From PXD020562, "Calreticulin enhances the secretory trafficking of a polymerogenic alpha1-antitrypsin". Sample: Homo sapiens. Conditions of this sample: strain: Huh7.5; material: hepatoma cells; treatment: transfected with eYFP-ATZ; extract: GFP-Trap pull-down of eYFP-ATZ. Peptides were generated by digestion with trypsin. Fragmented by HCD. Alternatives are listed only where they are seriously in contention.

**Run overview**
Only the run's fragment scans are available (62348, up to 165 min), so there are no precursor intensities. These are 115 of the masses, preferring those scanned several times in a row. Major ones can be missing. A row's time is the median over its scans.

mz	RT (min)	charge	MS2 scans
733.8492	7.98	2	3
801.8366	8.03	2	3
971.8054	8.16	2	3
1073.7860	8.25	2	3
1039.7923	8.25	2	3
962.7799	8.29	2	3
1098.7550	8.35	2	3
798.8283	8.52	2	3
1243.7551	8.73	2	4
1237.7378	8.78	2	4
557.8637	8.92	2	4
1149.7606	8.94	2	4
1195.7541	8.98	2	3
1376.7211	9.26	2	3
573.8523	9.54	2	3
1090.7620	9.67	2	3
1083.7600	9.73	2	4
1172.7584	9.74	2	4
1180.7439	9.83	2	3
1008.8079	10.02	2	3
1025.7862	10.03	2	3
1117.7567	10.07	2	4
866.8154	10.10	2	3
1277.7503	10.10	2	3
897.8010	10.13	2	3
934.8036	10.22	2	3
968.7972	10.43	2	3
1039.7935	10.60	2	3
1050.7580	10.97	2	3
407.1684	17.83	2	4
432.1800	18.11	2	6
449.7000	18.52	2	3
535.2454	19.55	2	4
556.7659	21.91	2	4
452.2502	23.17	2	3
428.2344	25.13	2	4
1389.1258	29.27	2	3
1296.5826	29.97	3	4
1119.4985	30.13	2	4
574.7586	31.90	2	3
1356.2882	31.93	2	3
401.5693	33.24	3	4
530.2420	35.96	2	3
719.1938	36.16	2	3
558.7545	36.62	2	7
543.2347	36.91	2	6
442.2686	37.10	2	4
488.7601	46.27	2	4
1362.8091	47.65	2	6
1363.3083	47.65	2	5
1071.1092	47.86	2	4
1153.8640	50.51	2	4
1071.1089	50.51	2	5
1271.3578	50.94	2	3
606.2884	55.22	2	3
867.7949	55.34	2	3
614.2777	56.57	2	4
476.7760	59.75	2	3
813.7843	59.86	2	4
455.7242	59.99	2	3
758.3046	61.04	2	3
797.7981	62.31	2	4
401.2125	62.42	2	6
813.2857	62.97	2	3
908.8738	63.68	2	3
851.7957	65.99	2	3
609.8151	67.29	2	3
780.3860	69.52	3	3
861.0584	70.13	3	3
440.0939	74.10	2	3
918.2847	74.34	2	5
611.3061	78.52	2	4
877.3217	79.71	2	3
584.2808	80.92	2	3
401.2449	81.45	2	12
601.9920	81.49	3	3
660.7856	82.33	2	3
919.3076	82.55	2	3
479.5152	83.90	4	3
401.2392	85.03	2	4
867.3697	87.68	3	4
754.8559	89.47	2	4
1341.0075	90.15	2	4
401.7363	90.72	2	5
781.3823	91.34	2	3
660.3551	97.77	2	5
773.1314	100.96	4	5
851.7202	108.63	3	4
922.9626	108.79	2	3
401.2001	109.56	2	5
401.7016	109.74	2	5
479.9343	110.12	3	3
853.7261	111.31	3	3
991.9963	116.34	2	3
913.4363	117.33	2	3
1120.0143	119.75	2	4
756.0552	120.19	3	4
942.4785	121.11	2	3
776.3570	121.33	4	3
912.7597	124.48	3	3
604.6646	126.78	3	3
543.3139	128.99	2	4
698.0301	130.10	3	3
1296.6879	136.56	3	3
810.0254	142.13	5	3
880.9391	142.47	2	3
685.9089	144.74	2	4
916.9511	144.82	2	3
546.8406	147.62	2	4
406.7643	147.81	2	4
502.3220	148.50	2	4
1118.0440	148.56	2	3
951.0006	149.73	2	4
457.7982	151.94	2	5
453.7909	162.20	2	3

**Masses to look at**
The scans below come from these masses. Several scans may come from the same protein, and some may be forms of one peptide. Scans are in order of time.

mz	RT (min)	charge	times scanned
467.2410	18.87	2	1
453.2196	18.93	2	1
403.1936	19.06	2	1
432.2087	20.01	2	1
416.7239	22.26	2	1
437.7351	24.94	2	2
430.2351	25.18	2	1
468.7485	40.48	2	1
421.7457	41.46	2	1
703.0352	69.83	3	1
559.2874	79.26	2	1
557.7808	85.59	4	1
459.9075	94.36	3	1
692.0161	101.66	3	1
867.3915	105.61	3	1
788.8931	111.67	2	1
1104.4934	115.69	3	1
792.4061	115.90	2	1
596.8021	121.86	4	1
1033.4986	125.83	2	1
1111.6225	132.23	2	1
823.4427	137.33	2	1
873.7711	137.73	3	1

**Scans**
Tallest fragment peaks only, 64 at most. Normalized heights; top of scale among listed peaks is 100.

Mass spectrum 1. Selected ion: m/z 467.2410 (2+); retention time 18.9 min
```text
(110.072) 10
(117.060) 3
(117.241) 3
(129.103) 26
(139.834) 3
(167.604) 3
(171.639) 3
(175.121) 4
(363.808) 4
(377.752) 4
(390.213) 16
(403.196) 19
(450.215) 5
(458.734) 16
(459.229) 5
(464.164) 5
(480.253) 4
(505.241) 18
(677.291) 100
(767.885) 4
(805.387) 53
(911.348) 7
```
Fragment assignments: 175.121 (y1 +R); 390.213 (y3 +QS); 505.241 (y4 +D); 677.291 (y6 +GD); 805.387 (y7 +K); 403.196 (y7(2+)); 458.734 (precursor-17(2+))
Proposed peptide: KKGDDQSR [99%]
Source protein: T-complex protein 1 subunit gamma (CCT3, P49368)

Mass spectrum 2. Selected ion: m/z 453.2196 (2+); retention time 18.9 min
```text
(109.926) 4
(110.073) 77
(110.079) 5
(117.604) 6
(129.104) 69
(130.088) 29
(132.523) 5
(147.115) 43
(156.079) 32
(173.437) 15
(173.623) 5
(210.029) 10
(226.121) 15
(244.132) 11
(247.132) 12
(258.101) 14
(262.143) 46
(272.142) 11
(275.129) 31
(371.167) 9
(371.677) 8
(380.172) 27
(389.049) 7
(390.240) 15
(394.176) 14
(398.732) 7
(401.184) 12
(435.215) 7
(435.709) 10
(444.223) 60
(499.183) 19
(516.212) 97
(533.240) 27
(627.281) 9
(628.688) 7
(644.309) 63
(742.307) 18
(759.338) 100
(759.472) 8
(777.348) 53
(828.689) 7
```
Fragment assignments: 147.115 (y1 +K); 262.143 (y2 +D); 390.240 (y3 +K); 272.142 (b2 +RD); 401.184 (b3 +E); 516.212 (b4 +D); 644.309 (b5 +K); 759.338 (b6 +D); 380.172 (b6(2+)); 129.104 (y1-18); 130.088 (y1-17); 244.132 (y2-18); 499.183 (b4-17); 627.281 (b5-17); 742.307 (b6-17); 371.167 (b6-18(2+)); 444.223 (precursor-18(2+))
Proposed peptide: RDEDKDK [90%]
Source protein: Sodium/potassium-transporting ATPase subunit beta-1 (ATP1B1, P05026)

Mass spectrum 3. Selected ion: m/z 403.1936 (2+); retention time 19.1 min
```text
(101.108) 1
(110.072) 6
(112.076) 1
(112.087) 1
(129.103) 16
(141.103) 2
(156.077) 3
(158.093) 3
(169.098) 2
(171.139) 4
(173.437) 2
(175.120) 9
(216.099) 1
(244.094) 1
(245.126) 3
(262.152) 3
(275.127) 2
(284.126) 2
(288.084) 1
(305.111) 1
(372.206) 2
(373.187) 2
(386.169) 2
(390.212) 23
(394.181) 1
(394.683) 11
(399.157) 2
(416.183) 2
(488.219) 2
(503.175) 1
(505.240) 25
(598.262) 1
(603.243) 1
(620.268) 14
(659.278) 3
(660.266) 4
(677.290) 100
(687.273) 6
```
Against scan 1, the neutral mass is about 128.09 Da lighter. The peaks in common include scan 1's y1, y3, y4 and y6.
Fragment assignments: 175.120 (y1 +R); 262.152 (y2 +S); 390.212 (y3 +Q); 505.240 (y4 +D); 620.268 (y5 +D); 677.290 (y6 +G); 416.183 (b4); 158.093 (y1-17); 245.126 (y2-17); 373.187 (y3-17); 603.243 (y5-17); 659.278 (y6-18); 660.266 (y6-17); 169.098 (b2-17); 284.126 (b3-17); 399.157 (b4-17); 101.108 (a1); 394.683 (precursor-17(2+)); 216.099 (int. QS); 244.094 (int. DQ); 288.084 (int. GDD); 112.087 (imm(R-17))
Proposed peptide: KGDDQSR [99%]
Source protein: T-complex protein 1 subunit gamma (CCT3, P49368)

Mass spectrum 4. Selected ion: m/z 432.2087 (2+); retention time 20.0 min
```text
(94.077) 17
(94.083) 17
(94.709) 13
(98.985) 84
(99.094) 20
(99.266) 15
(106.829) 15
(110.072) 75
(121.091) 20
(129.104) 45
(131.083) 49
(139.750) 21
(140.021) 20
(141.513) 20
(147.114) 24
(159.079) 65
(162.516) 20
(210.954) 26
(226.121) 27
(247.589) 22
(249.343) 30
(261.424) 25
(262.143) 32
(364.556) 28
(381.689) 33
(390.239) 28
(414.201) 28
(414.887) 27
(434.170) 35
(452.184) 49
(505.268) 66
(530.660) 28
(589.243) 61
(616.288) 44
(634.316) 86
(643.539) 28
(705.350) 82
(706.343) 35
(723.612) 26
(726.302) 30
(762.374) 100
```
Fragment assignments: 147.114 (y1 +K); 262.143 (y2 +D); 390.239 (y3 +K); 505.268 (y4 +D); 634.316 (y5 +E); 705.350 (y6 +A); 762.374 (y7 +G); 381.689 (y7(2+)); 159.079 (b2 +TG); 129.104 (y1-18); 131.083 (a2)
Proposed peptide: TGAEDKDK [99%]
Source protein: Bifunctional glutamate/proline--tRNA ligase (EPRS1, P07814)

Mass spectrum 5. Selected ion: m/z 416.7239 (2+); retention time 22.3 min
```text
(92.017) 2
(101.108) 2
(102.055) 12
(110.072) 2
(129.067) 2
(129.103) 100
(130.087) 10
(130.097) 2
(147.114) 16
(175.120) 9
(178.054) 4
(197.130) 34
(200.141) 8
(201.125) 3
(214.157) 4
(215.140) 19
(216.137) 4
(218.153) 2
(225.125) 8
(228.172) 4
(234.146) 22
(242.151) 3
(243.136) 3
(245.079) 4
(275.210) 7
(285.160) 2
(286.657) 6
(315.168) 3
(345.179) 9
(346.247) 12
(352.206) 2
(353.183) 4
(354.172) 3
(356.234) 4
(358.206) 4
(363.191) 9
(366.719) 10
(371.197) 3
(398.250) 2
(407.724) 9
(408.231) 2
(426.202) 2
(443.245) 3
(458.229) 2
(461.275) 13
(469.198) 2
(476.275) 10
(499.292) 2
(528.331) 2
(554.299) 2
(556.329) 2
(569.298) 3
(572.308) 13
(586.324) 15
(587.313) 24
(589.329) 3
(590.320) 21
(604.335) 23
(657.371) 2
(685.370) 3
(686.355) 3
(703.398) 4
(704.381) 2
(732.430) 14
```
Fragment assignments: 147.114 (y1 +K); 275.210 (y2 +K); 346.247 (y3 +A); 461.275 (y4 +D); 590.320 (y5 +E); 703.398 (y6 +L); 352.206 (y6(2+)); 243.136 (b2 +EL); 129.103 (y1-18); 130.087 (y1-17); 572.308 (y5-18); 286.657 (y5-18(2+)); 225.125 (b2-18); 354.172 (b3-18); 469.198 (b4-18); 102.055 (a1); 215.140 (a2); 407.724 (precursor-18(2+)); 315.168 (int. DAK); 101.108 (imm(K))
Proposed peptide: ELEDAKK [99%]
Source protein: Protein diaphanous homolog 1 (DIAPH1, O60610) (or a close relative)
Further peaks fit a co-eluting peptide: KVGALESK (2+, m/z 416.25): 228.172 (b2); 234.146 (y2); 356.234 (b4); 363.191 (y3); 476.275 (y4); 604.335 (y6)

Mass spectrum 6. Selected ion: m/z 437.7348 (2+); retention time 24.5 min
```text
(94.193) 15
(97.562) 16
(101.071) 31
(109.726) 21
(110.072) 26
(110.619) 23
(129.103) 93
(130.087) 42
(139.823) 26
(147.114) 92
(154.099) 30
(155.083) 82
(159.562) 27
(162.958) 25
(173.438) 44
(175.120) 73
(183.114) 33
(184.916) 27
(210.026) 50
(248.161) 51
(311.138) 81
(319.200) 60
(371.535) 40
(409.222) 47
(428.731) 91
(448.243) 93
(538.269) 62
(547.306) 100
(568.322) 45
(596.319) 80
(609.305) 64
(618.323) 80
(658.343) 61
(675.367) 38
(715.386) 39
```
Fragment assignments: 147.114 (y1 +K); 248.161 (y2 +T); 319.200 (y3 +A); 448.243 (y4 +E); 547.306 (y5 +V); 675.367 (y6 +Q); 129.103 (y1-18); 130.087 (y1-17); 658.343 (y6-17); 311.138 (b3-17); 409.222 (b4-18); 538.269 (b5-18); 609.305 (b6-18); 101.071 (a1); 428.731 (precursor-18(2+))
Proposed peptide: QAQVEATK [99%]
Source protein: Presequence protease, mitochondrial (PITRM1, Q5JRX3)

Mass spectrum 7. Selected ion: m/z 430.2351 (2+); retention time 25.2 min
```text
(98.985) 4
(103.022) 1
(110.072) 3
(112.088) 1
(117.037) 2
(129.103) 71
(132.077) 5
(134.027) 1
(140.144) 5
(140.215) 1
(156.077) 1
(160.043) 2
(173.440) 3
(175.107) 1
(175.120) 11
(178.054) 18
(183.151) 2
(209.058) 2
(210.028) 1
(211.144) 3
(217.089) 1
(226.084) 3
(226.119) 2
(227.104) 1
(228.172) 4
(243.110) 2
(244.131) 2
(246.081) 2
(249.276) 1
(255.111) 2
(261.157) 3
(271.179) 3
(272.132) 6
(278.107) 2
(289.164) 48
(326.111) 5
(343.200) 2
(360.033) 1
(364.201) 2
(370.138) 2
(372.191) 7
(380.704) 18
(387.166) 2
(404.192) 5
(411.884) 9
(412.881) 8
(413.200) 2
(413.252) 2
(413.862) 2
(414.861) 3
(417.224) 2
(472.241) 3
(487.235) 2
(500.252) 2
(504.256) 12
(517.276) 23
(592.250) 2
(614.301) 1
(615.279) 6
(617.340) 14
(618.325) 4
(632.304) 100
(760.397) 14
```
Fragment assignments: 175.120 (y1 +R); 289.164 (y2 +N); 404.192 (y3 +D); 517.276 (y4 +L); 632.304 (y5 +D); 760.397 (y6 +K); 380.704 (y6(2+)); 228.172 (b2 +VK); 343.200 (b3 +D); 387.166 (y3-17); 500.252 (y4-17); 615.279 (y5-17); 372.191 (y6-17(2+)); 211.144 (b2-17); 244.131 (int. KD); 472.241 (int. KDLD); 112.088 (imm(R-17))
Proposed peptide: VKDLDNR [99%]
Source protein: Dolichyl-diphosphooligosaccharide--protein glycosyltransferase subunit STT3A (STT3A, P46977)

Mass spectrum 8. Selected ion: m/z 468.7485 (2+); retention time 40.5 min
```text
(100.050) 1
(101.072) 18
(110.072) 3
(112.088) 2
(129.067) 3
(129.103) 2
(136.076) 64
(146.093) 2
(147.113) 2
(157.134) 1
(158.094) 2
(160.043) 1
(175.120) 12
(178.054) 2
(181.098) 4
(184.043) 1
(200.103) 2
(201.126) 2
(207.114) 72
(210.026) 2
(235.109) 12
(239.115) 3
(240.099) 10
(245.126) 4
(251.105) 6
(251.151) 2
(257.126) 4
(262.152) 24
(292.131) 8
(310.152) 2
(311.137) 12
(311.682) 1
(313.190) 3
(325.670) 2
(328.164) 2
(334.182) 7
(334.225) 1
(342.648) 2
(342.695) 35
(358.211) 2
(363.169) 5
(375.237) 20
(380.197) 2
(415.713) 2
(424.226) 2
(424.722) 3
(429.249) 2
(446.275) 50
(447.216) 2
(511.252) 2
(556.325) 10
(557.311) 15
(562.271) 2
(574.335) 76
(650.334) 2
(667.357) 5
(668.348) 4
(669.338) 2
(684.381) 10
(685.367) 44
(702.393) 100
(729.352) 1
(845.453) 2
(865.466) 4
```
Fragment assignments: 175.120 (y1 +R); 262.152 (y2 +S); 375.237 (y3 +L); 446.275 (y4 +A); 574.335 (y5 +Q); 702.393 (y6 +Q); 865.466 (y7 +Y); 235.109 (b2 +AY); 363.169 (b3 +Q); 562.271 (b5 +QA); 158.094 (y1-17); 245.126 (y2-17); 358.211 (y3-17); 429.249 (y4-17); 556.325 (y5-18); 557.311 (y5-17); 684.381 (y6-18); 685.367 (y6-17); 342.695 (y6-18(2+)); 424.226 (y7-18(2+)); 424.722 (y7-17(2+)); 207.114 (a2); 200.103 (int. QA); 201.126 (int. LS); 257.126 (int. QQ); 292.131 (int. YQ); 313.190 (int. QAL); 328.164 (int. QQA); 101.072 (imm(Q)); 112.088 (imm(R-17)); 136.076 (imm(Y))
Proposed peptide: AYQQALSR [99%]
Source protein: Perilipin-2 (PLIN2, Q99541)

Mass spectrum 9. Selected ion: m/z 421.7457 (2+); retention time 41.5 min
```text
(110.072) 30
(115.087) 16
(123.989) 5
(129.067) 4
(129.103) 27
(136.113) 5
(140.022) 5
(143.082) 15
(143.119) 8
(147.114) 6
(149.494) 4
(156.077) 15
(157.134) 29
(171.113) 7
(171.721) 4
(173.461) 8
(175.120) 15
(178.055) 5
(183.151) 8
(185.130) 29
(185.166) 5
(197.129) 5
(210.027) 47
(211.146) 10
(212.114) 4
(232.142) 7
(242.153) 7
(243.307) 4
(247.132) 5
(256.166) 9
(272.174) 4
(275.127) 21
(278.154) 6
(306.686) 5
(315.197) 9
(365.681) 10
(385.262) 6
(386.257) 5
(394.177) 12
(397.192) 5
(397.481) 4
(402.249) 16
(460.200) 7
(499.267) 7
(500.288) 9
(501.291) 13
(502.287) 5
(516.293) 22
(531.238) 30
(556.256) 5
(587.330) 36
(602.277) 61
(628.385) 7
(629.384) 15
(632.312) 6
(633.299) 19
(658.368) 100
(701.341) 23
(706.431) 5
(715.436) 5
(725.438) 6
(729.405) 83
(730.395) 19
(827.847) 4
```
Fragment assignments: 175.120 (y1 +R); 232.142 (y2 +G); 402.249 (y4 +GI); 516.293 (y5 +N); 587.330 (y6 +A); 658.368 (y7 +A); 729.405 (y8 +A); 185.130 (b2 +IA); 256.166 (b3 +A); 499.267 (y5-17); 157.134 (a2)
Proposed peptide: IAAANGIGR [99%]
Source protein: Phosphoglucomutase-1 (PGM1, P36871)

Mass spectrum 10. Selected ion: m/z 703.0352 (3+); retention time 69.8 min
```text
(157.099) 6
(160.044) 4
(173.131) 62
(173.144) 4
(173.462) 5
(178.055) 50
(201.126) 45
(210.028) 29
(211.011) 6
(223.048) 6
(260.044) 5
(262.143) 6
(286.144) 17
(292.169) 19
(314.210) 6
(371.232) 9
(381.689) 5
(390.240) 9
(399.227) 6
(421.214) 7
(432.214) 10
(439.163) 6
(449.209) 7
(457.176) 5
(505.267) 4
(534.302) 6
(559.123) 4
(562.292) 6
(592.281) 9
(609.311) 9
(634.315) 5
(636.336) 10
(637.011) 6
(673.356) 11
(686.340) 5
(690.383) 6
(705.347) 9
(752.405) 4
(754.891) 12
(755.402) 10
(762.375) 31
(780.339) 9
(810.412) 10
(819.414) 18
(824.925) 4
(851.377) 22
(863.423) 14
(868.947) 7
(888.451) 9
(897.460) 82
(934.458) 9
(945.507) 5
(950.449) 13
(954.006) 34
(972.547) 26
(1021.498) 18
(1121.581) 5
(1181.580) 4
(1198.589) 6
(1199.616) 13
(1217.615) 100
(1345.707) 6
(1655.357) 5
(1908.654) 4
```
Relative to scan 4, this peptide measures about 1243.68 Da heavier. The peaks in common include scan 4's y2, y3, y4, y5, y6, y7 and y7(2+).
Fragment assignments: 262.143 (y2 +DK); 390.240 (y3 +K); 505.267 (y4 +D); 634.315 (y5 +E); 705.347 (y6 +A); 762.375 (y7 +G); 381.689 (y7(2+)); 863.423 (y8 +T); 432.214 (y8(2+)); 934.458 (y9 +A); 1021.498 (y10 +S); 1217.615 (y12 +PV); 609.311 (y12(2+)); 1345.707 (y13 +K); 673.356 (y13(2+)); 754.891 (y14(2+) +Y); 819.414 (y15(2+) +E); 868.947 (y16(2+) +V); 897.460 (y17(2+) +G); 954.006 (y18(2+) +I); 636.336 (y18(3+)); 201.126 (b2 +SL); 314.210 (b3 +I); 371.232 (b4 +G); 1199.616 (y12-18); 810.412 (y15-18(2+)); 888.451 (y17-18(2+)); 173.131 (a2); 157.099 (int. GV); 286.144 (int. GVE); 292.169 (int. YK); 399.227 (int. IGVE); 421.214 (int. EYK); 449.209 (int. GVEY)
Proposed peptide: SLIGVEYKPVSATGAEDKDK [99%]
Source protein: Bifunctional glutamate/proline--tRNA ligase (EPRS1, P07814)

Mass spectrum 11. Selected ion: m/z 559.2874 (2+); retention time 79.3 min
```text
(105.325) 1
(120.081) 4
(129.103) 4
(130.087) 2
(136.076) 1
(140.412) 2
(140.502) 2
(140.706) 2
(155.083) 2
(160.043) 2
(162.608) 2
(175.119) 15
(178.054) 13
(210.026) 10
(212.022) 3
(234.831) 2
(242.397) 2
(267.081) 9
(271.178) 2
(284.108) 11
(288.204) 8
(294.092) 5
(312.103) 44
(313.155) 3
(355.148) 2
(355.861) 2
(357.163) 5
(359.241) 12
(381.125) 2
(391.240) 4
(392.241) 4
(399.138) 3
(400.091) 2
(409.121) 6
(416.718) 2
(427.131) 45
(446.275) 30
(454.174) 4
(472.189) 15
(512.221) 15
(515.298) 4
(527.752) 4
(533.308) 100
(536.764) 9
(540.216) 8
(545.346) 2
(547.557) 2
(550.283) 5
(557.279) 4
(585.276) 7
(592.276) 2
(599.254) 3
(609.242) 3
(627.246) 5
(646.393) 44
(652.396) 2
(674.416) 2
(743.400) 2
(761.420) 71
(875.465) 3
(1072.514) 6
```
Fragment assignments: 175.119 (y1 +R); 288.204 (y2 +L); 359.241 (y3 +A); 446.275 (y4 +S); 533.308 (y5 +S); 646.393 (y6 +I); 761.420 (y7 +D); 357.163 (b2 +C(cam)K(cr)); 472.189 (b3 +D); 585.276 (b4 +I); 271.178 (y2-17); 515.298 (y5-18); 454.174 (b3-18); 557.279 (a4); 550.283 (precursor-18(2+))
Proposed peptide: C(cam)K(cr)DISSALR [90%]
Source protein: Ribonuclease inhibitor (RNH1, P13489)

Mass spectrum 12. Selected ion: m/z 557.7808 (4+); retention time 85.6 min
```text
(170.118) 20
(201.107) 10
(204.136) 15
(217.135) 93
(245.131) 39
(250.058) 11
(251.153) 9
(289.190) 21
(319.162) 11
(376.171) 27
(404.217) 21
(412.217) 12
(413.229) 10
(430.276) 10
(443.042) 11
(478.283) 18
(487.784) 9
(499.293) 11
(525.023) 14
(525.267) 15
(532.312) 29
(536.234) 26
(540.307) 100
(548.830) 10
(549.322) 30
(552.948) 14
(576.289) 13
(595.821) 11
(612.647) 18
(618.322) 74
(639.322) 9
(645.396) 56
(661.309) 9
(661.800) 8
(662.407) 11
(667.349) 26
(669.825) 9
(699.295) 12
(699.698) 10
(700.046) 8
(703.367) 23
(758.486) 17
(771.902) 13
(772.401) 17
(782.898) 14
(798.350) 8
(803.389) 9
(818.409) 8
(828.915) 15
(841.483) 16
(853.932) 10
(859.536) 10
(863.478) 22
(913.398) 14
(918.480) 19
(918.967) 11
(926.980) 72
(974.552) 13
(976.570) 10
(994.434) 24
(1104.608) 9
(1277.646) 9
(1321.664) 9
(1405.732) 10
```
Fragment assignments: 289.190 (y3 +AAK); 404.217 (y4 +D); 532.312 (y5 +K); 645.396 (y6 +L); 758.486 (y7 +L); 859.536 (y8 +T); 974.552 (y9 +D); 487.784 (y9(2+)); 595.821 (y11(2+) +SE); 1405.732 (y14 +GAS); 703.367 (y14(2+)); 771.902 (y15(2+) +H); 828.915 (y16(2+) +N); 552.948 (y16(3+)); 926.980 (y18(2+) +PV); 618.322 (y18(3+)); 667.349 (y19(3+) +F); 699.698 (y20(3+) +P); 525.023 (y20(4+)); 376.171 (b3 +MPF); 201.107 (a2); 576.289 (int. PVNHGA); 772.401 (y15(2+) iso1)
Proposed peptide: MPFPVNHGASSEDTLLKDAAK [99%]
Source protein: Ubiquitin carboxyl-terminal hydrolase isozyme L1 (UCHL1, P09936)

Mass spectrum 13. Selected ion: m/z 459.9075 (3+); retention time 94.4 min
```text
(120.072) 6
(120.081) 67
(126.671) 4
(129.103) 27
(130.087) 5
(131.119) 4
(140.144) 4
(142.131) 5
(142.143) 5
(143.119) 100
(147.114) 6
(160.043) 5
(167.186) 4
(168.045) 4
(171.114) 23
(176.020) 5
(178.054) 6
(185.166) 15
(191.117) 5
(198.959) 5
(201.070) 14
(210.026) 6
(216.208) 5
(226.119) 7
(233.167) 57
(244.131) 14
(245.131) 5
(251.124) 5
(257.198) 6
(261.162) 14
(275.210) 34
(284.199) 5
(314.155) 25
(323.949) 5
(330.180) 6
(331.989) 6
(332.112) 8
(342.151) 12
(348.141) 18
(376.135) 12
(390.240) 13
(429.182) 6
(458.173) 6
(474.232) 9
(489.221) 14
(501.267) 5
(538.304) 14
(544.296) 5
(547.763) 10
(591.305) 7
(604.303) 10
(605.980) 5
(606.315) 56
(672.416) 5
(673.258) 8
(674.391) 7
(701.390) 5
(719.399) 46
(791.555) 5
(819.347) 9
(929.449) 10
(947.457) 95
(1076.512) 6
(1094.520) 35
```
Fragment assignments: none made
Proposed peptide: no peptide assigned

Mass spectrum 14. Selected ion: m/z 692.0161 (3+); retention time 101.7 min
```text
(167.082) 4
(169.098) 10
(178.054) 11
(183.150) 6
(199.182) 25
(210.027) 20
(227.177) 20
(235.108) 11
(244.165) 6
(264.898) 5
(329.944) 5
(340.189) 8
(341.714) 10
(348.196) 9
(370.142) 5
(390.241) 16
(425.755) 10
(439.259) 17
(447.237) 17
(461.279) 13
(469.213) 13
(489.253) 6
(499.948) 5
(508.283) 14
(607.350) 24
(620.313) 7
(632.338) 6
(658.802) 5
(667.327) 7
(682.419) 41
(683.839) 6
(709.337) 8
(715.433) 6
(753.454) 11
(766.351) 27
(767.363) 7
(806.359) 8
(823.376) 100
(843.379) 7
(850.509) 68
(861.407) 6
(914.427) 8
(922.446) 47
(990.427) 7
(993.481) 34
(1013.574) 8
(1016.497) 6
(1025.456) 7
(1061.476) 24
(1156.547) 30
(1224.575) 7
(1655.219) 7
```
Fragment assignments: 244.165 (y2 +PK); 682.419 (y6); 341.714 (y6(2+)); 753.454 (y7 +A); 850.509 (y8 +P); 425.755 (y8(2+)); 1013.574 (y9 +Y); 843.379 (b7); 990.427 (b8 +F); 1061.476 (b9 +A); 607.350 (y11-18(2+)); 340.189 (int. PLE); 439.259 (int. PLEV)
Proposed peptide: SNC(cam)K(cr)PSTFAYPAPLEVPK [25%]
Source protein: 26S proteasome non-ATPase regulatory subunit 1 (PSMD1, Q99460), if the peptide is right

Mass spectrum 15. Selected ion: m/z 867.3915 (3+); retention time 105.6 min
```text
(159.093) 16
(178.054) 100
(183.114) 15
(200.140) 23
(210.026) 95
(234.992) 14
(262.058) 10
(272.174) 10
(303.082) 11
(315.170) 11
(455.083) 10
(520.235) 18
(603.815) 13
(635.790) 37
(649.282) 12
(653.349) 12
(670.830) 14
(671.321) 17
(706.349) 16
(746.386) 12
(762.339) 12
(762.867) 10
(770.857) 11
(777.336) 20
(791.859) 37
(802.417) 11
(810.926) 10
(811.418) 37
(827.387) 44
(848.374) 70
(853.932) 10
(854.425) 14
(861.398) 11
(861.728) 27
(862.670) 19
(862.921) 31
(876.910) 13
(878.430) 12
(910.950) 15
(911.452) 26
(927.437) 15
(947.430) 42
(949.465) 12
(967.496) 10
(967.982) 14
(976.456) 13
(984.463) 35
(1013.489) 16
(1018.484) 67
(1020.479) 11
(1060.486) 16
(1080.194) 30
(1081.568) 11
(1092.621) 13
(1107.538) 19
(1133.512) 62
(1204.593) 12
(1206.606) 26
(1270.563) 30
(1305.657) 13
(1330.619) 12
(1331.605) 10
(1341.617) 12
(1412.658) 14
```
Fragment assignments: 520.235 (y4); 649.282 (y5 +E); 777.336 (y6 +Q); 848.374 (y7 +A); 947.430 (y8 +V); 1018.484 (y9 +A); 1133.512 (y10 +D); 1270.563 (y11 +H); 635.790 (y11(2+)); 1341.617 (y12 +A); 1412.658 (y13 +A); 770.857 (y14(2+) +Q); 827.387 (y15(2+) +I); 862.921 (y16(2+) +A); 927.437 (y17(2+) +E); 984.463 (y18(2+) +N); 1060.486 (b8); 1330.619 (b11 +QAA); 791.859 (b13(2+) +HD); 876.910 (b15(2+) +AV); 976.456 (b17(2+) +AQ); 762.339 (y14-17(2+)); 861.398 (precursor-18(3+)); 861.728 (precursor-17(3+))
Proposed peptide: C(cam)FEK(cr)NEAIQAAHDAVAQEGQC(cam)R [65%]
Source protein: Ubiquitin carboxyl-terminal hydrolase isozyme L1 (UCHL1, P09936), if the peptide is right

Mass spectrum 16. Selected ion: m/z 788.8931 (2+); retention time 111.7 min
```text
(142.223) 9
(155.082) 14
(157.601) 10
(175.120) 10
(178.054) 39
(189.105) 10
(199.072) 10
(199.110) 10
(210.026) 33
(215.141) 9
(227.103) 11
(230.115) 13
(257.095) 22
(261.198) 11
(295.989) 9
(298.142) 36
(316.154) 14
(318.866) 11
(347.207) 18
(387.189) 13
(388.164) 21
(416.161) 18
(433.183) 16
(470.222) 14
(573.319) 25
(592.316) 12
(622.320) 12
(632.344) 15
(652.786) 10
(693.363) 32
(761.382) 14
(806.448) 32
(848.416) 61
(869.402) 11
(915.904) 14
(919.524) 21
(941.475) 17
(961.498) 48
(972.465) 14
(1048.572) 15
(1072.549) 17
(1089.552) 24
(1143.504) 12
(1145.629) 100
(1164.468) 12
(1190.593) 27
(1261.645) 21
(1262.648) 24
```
Fragment assignments: 175.120 (y1 +R); 347.207 (y3 +AT); 632.344 (y6 +AVD); 761.382 (y7 +E); 848.416 (y8 +S); 961.498 (y9 +L); 1089.552 (y10 +Q); 1261.645 (y12 +AT); 316.154 (b3 +DTV); 387.189 (b4 +A); 622.320 (y12-18(2+)); 199.072 (b2-18); 298.142 (b3-18); 470.222 (b5-18); 1262.648 (y12 iso1)
Proposed peptide: DTVATQLSEAVDATR [99%]
Source protein: Perilipin-3 (PLIN3, O60664)
Further peaks fit a co-eluting peptide: FGGGNPELLTQMVSK (2+, m/z 789.40): 433.183 (b5); 592.316 (y5); 693.363 (y6); 806.448 (y7); 1048.572 (y9); 1145.629 (y10)

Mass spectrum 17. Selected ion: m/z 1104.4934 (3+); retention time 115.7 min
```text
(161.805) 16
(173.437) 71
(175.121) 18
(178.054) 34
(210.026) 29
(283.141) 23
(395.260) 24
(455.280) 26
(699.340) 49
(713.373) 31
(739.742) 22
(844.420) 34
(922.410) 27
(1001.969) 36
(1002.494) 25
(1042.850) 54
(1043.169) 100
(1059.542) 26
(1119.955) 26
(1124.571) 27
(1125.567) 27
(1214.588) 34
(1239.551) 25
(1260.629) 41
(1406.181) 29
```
Fragment assignments: none made
Proposed peptide: unassigned

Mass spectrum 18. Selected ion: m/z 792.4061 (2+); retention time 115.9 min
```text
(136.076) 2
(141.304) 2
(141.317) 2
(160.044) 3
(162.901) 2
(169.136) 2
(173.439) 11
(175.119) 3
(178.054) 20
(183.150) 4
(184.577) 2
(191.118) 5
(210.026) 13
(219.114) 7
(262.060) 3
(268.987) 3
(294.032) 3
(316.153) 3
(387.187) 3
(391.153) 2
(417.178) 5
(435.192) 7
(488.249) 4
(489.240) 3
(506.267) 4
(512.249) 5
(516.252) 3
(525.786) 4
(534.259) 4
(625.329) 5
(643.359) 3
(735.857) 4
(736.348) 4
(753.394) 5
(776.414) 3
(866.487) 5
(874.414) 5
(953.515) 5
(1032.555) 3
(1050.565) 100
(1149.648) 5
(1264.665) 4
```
Fragment assignments: 175.119 (y1 +R); 512.249 (y4 +YSS); 625.329 (y5 +I); 753.394 (y6 +Q); 866.487 (y7 +I); 953.515 (y8 +S); 1050.565 (y9 +P); 525.786 (y9(2+)); 1149.648 (y10 +V); 1264.665 (y11 +D); 219.114 (b2 +AF); 435.192 (b4 +TD); 534.259 (b5 +V); 1032.555 (y9-18); 417.178 (b4-18); 516.252 (b5-18); 191.118 (a2); 506.267 (a5); 316.153 (int. TDV); 136.076 (imm(Y))
Proposed peptide: AFTDVPSIQIYSSR [99%]
Source protein: CLIP-associating protein 2 (CLASP2, O75122)

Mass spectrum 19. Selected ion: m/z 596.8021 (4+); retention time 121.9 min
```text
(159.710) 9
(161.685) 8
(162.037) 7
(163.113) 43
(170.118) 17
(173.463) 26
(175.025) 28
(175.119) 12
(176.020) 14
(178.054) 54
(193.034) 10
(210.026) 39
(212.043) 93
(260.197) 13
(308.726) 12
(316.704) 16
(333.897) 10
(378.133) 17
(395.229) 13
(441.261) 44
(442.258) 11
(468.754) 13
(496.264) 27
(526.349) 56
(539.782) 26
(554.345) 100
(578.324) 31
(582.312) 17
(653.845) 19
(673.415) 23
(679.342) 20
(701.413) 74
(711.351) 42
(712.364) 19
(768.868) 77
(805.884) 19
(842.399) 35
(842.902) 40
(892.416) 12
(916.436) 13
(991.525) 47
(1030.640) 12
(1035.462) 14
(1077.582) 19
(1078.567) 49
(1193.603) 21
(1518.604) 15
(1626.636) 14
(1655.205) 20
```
Fragment assignments: 175.119 (y1 +R); 679.342 (y5); 991.525 (y8 +PSK); 496.264 (y8(2+)); 1078.567 (y9 +S); 539.782 (y9(2+)); 1193.603 (y10 +D); 653.845 (y11(2+) +L); 711.351 (y12(2+) +D); 768.868 (y13(2+) +D); 842.399 (y14(2+) +F); 441.261 (b5); 554.345 (b6 +I); 701.413 (b7 +F); 526.349 (a6); 673.415 (a7); 378.133 (int. FDD); 842.902 (y14(2+) iso1)
Proposed peptide: RGIGGIFFDDLDSPSKEEVFR [99%]
Source protein: Oxygen-dependent coproporphyrinogen-III oxidase, mitochondrial (CPOX, P36551)

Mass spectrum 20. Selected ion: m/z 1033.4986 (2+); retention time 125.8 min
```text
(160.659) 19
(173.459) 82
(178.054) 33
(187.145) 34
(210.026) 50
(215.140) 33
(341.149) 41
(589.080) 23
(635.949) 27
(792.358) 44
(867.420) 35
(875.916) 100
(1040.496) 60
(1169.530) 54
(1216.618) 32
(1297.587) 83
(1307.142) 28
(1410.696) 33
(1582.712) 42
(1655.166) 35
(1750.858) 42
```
Fragment assignments: 792.358 (y7); 1040.496 (y9 +TF); 1169.530 (y10 +E); 1297.587 (y11 +Q); 1582.712 (y14 +GDL); 875.916 (y16(2+) +PA); 215.140 (b2 +TL); 187.145 (a2); 341.149 (int. PAGD)
Proposed peptide: TLTPAGDLQETFSGMDQVR [90%]
Source protein: Presequence protease, mitochondrial (PITRM1, Q5JRX3)

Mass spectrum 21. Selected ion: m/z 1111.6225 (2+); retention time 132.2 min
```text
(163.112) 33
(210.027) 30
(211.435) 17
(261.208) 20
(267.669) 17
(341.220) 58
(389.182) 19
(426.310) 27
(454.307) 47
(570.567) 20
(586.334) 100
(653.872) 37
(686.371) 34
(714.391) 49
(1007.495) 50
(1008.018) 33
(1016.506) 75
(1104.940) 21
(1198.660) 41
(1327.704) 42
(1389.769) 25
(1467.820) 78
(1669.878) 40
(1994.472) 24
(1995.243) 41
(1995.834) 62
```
Fragment assignments: 1467.820 (y15); 1669.878 (y17 +SD); 341.220 (b3 +ILN); 454.307 (b4 +L); 426.310 (a4)
Proposed peptide: ILNLVSDPESGIVVNGQLVGAK [60%]
Source protein: Inter-alpha-trypsin inhibitor heavy chain H2 (ITIH2, P19823), if the peptide is right

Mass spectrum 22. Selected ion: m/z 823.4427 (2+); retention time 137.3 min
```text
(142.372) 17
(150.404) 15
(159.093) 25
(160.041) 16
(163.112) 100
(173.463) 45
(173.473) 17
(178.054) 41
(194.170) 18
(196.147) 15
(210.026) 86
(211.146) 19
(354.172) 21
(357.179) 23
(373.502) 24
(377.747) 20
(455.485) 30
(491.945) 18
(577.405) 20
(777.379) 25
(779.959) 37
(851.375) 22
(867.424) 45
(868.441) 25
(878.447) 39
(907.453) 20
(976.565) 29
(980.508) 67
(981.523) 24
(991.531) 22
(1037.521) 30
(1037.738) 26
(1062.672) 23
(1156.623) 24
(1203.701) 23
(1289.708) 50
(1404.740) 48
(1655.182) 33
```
Fragment assignments: 867.424 (y7); 980.508 (y8 +L); 1289.708 (y11 +PLV); 1404.740 (y12 +D); 357.179 (b3 +LQD)
Proposed peptide: LQDPLVLFESESLR [90%]
Source protein: BLOC-2 complex member HPS5 (HPS5, Q9UPZ3)

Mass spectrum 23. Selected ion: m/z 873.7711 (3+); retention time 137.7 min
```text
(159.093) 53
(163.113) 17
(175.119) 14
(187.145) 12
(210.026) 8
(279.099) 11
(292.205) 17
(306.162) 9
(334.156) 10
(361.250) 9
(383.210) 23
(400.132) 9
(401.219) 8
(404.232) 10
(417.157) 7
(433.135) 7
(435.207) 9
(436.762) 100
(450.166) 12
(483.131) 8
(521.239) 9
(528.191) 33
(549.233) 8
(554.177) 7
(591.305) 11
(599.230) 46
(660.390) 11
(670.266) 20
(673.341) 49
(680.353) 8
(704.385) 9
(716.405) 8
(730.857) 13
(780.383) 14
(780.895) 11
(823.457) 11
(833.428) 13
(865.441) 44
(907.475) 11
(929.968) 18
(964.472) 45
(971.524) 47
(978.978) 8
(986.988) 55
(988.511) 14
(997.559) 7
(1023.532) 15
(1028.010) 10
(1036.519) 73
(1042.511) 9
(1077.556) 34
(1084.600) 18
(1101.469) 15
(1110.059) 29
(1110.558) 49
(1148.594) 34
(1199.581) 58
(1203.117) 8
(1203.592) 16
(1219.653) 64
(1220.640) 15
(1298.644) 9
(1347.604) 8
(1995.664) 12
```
Fragment assignments: 175.119 (y1 +R); 436.762 (y7(2+)); 673.341 (y11(2+)); 730.857 (y12(2+) +D); 780.383 (y13(2+) +V); 865.441 (y15(2+) +GL); 929.968 (y16(2+) +E); 986.988 (y17(2+) +N); 1036.519 (y18(2+) +V); 1110.059 (y19(2+) +F); 401.219 (b3 +LTW); 1028.010 (y18-17(2+)); 383.210 (b3-18); 187.145 (a2); 435.207 (int. TWF); 159.093 (imm(W)); 1110.558 (y19(2+) iso1)
Proposed peptide: LTWFVNEGLVDGWDDPRFPTVR [90%]
Source protein: Bifunctional glutamate/proline--tRNA ligase (EPRS1, P07814)

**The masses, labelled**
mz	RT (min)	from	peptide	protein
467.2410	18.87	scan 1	KKGDDQSR	CCT3
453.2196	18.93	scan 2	RDEDKDK	ATP1B1
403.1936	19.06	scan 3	KGDDQSR	CCT3
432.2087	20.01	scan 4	TGAEDKDK	EPRS1
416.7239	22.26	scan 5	ELEDAKK	DIAPH1 (or a close relative)
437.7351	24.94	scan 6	QAQVEATK	PITRM1
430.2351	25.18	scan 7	VKDLDNR	STT3A
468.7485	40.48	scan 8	AYQQALSR	PLIN2
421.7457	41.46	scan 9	IAAANGIGR	PGM1
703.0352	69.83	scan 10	SLIGVEYKPVSATGAEDKDK	EPRS1
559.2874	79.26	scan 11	C(cam)K(cr)DISSALR	RNH1
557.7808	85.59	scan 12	MPFPVNHGASSEDTLLKDAAK	UCHL1
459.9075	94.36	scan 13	unassigned	-
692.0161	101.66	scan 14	SNC(cam)K(cr)PSTFAYPAPLEVPK (only a guess)	PSMD1, if the peptide is right
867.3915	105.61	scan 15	C(cam)FEK(cr)NEAIQAAHDAVAQEGQC(cam)R (uncertain)	UCHL1, if the peptide is right
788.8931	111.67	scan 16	DTVATQLSEAVDATR	PLIN3
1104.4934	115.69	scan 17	unassigned	-
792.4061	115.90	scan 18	AFTDVPSIQIYSSR	CLASP2
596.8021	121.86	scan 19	RGIGGIFFDDLDSPSKEEVFR	CPOX
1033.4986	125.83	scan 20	TLTPAGDLQETFSGMDQVR	PITRM1
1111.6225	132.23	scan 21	ILNLVSDPESGIVVNGQLVGAK (uncertain)	ITIH2, if the peptide is right
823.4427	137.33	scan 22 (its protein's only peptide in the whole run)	LQDPLVLFESESLR	HPS5 (rests on one peptide)
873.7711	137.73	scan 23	LTWFVNEGLVDGWDDPRFPTVR	EPRS1

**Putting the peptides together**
- Scans 1 and 3: 2 peptides of T-complex protein 1 subunit gamma (CCT3, P49368). These scans cover residues 528-535 of its 545 residues.
- Scans 4, 10 and 23: 3 peptides of Bifunctional glutamate/proline--tRNA ligase (EPRS1, P07814). These scans cover residues 438-459 and 944-963 of its 1512 residues.
- Scans 6 and 20: 2 peptides of Presequence protease, mitochondrial (PITRM1, Q5JRX3). These scans cover residues 514-521 and 729-747 of its 1037 residues.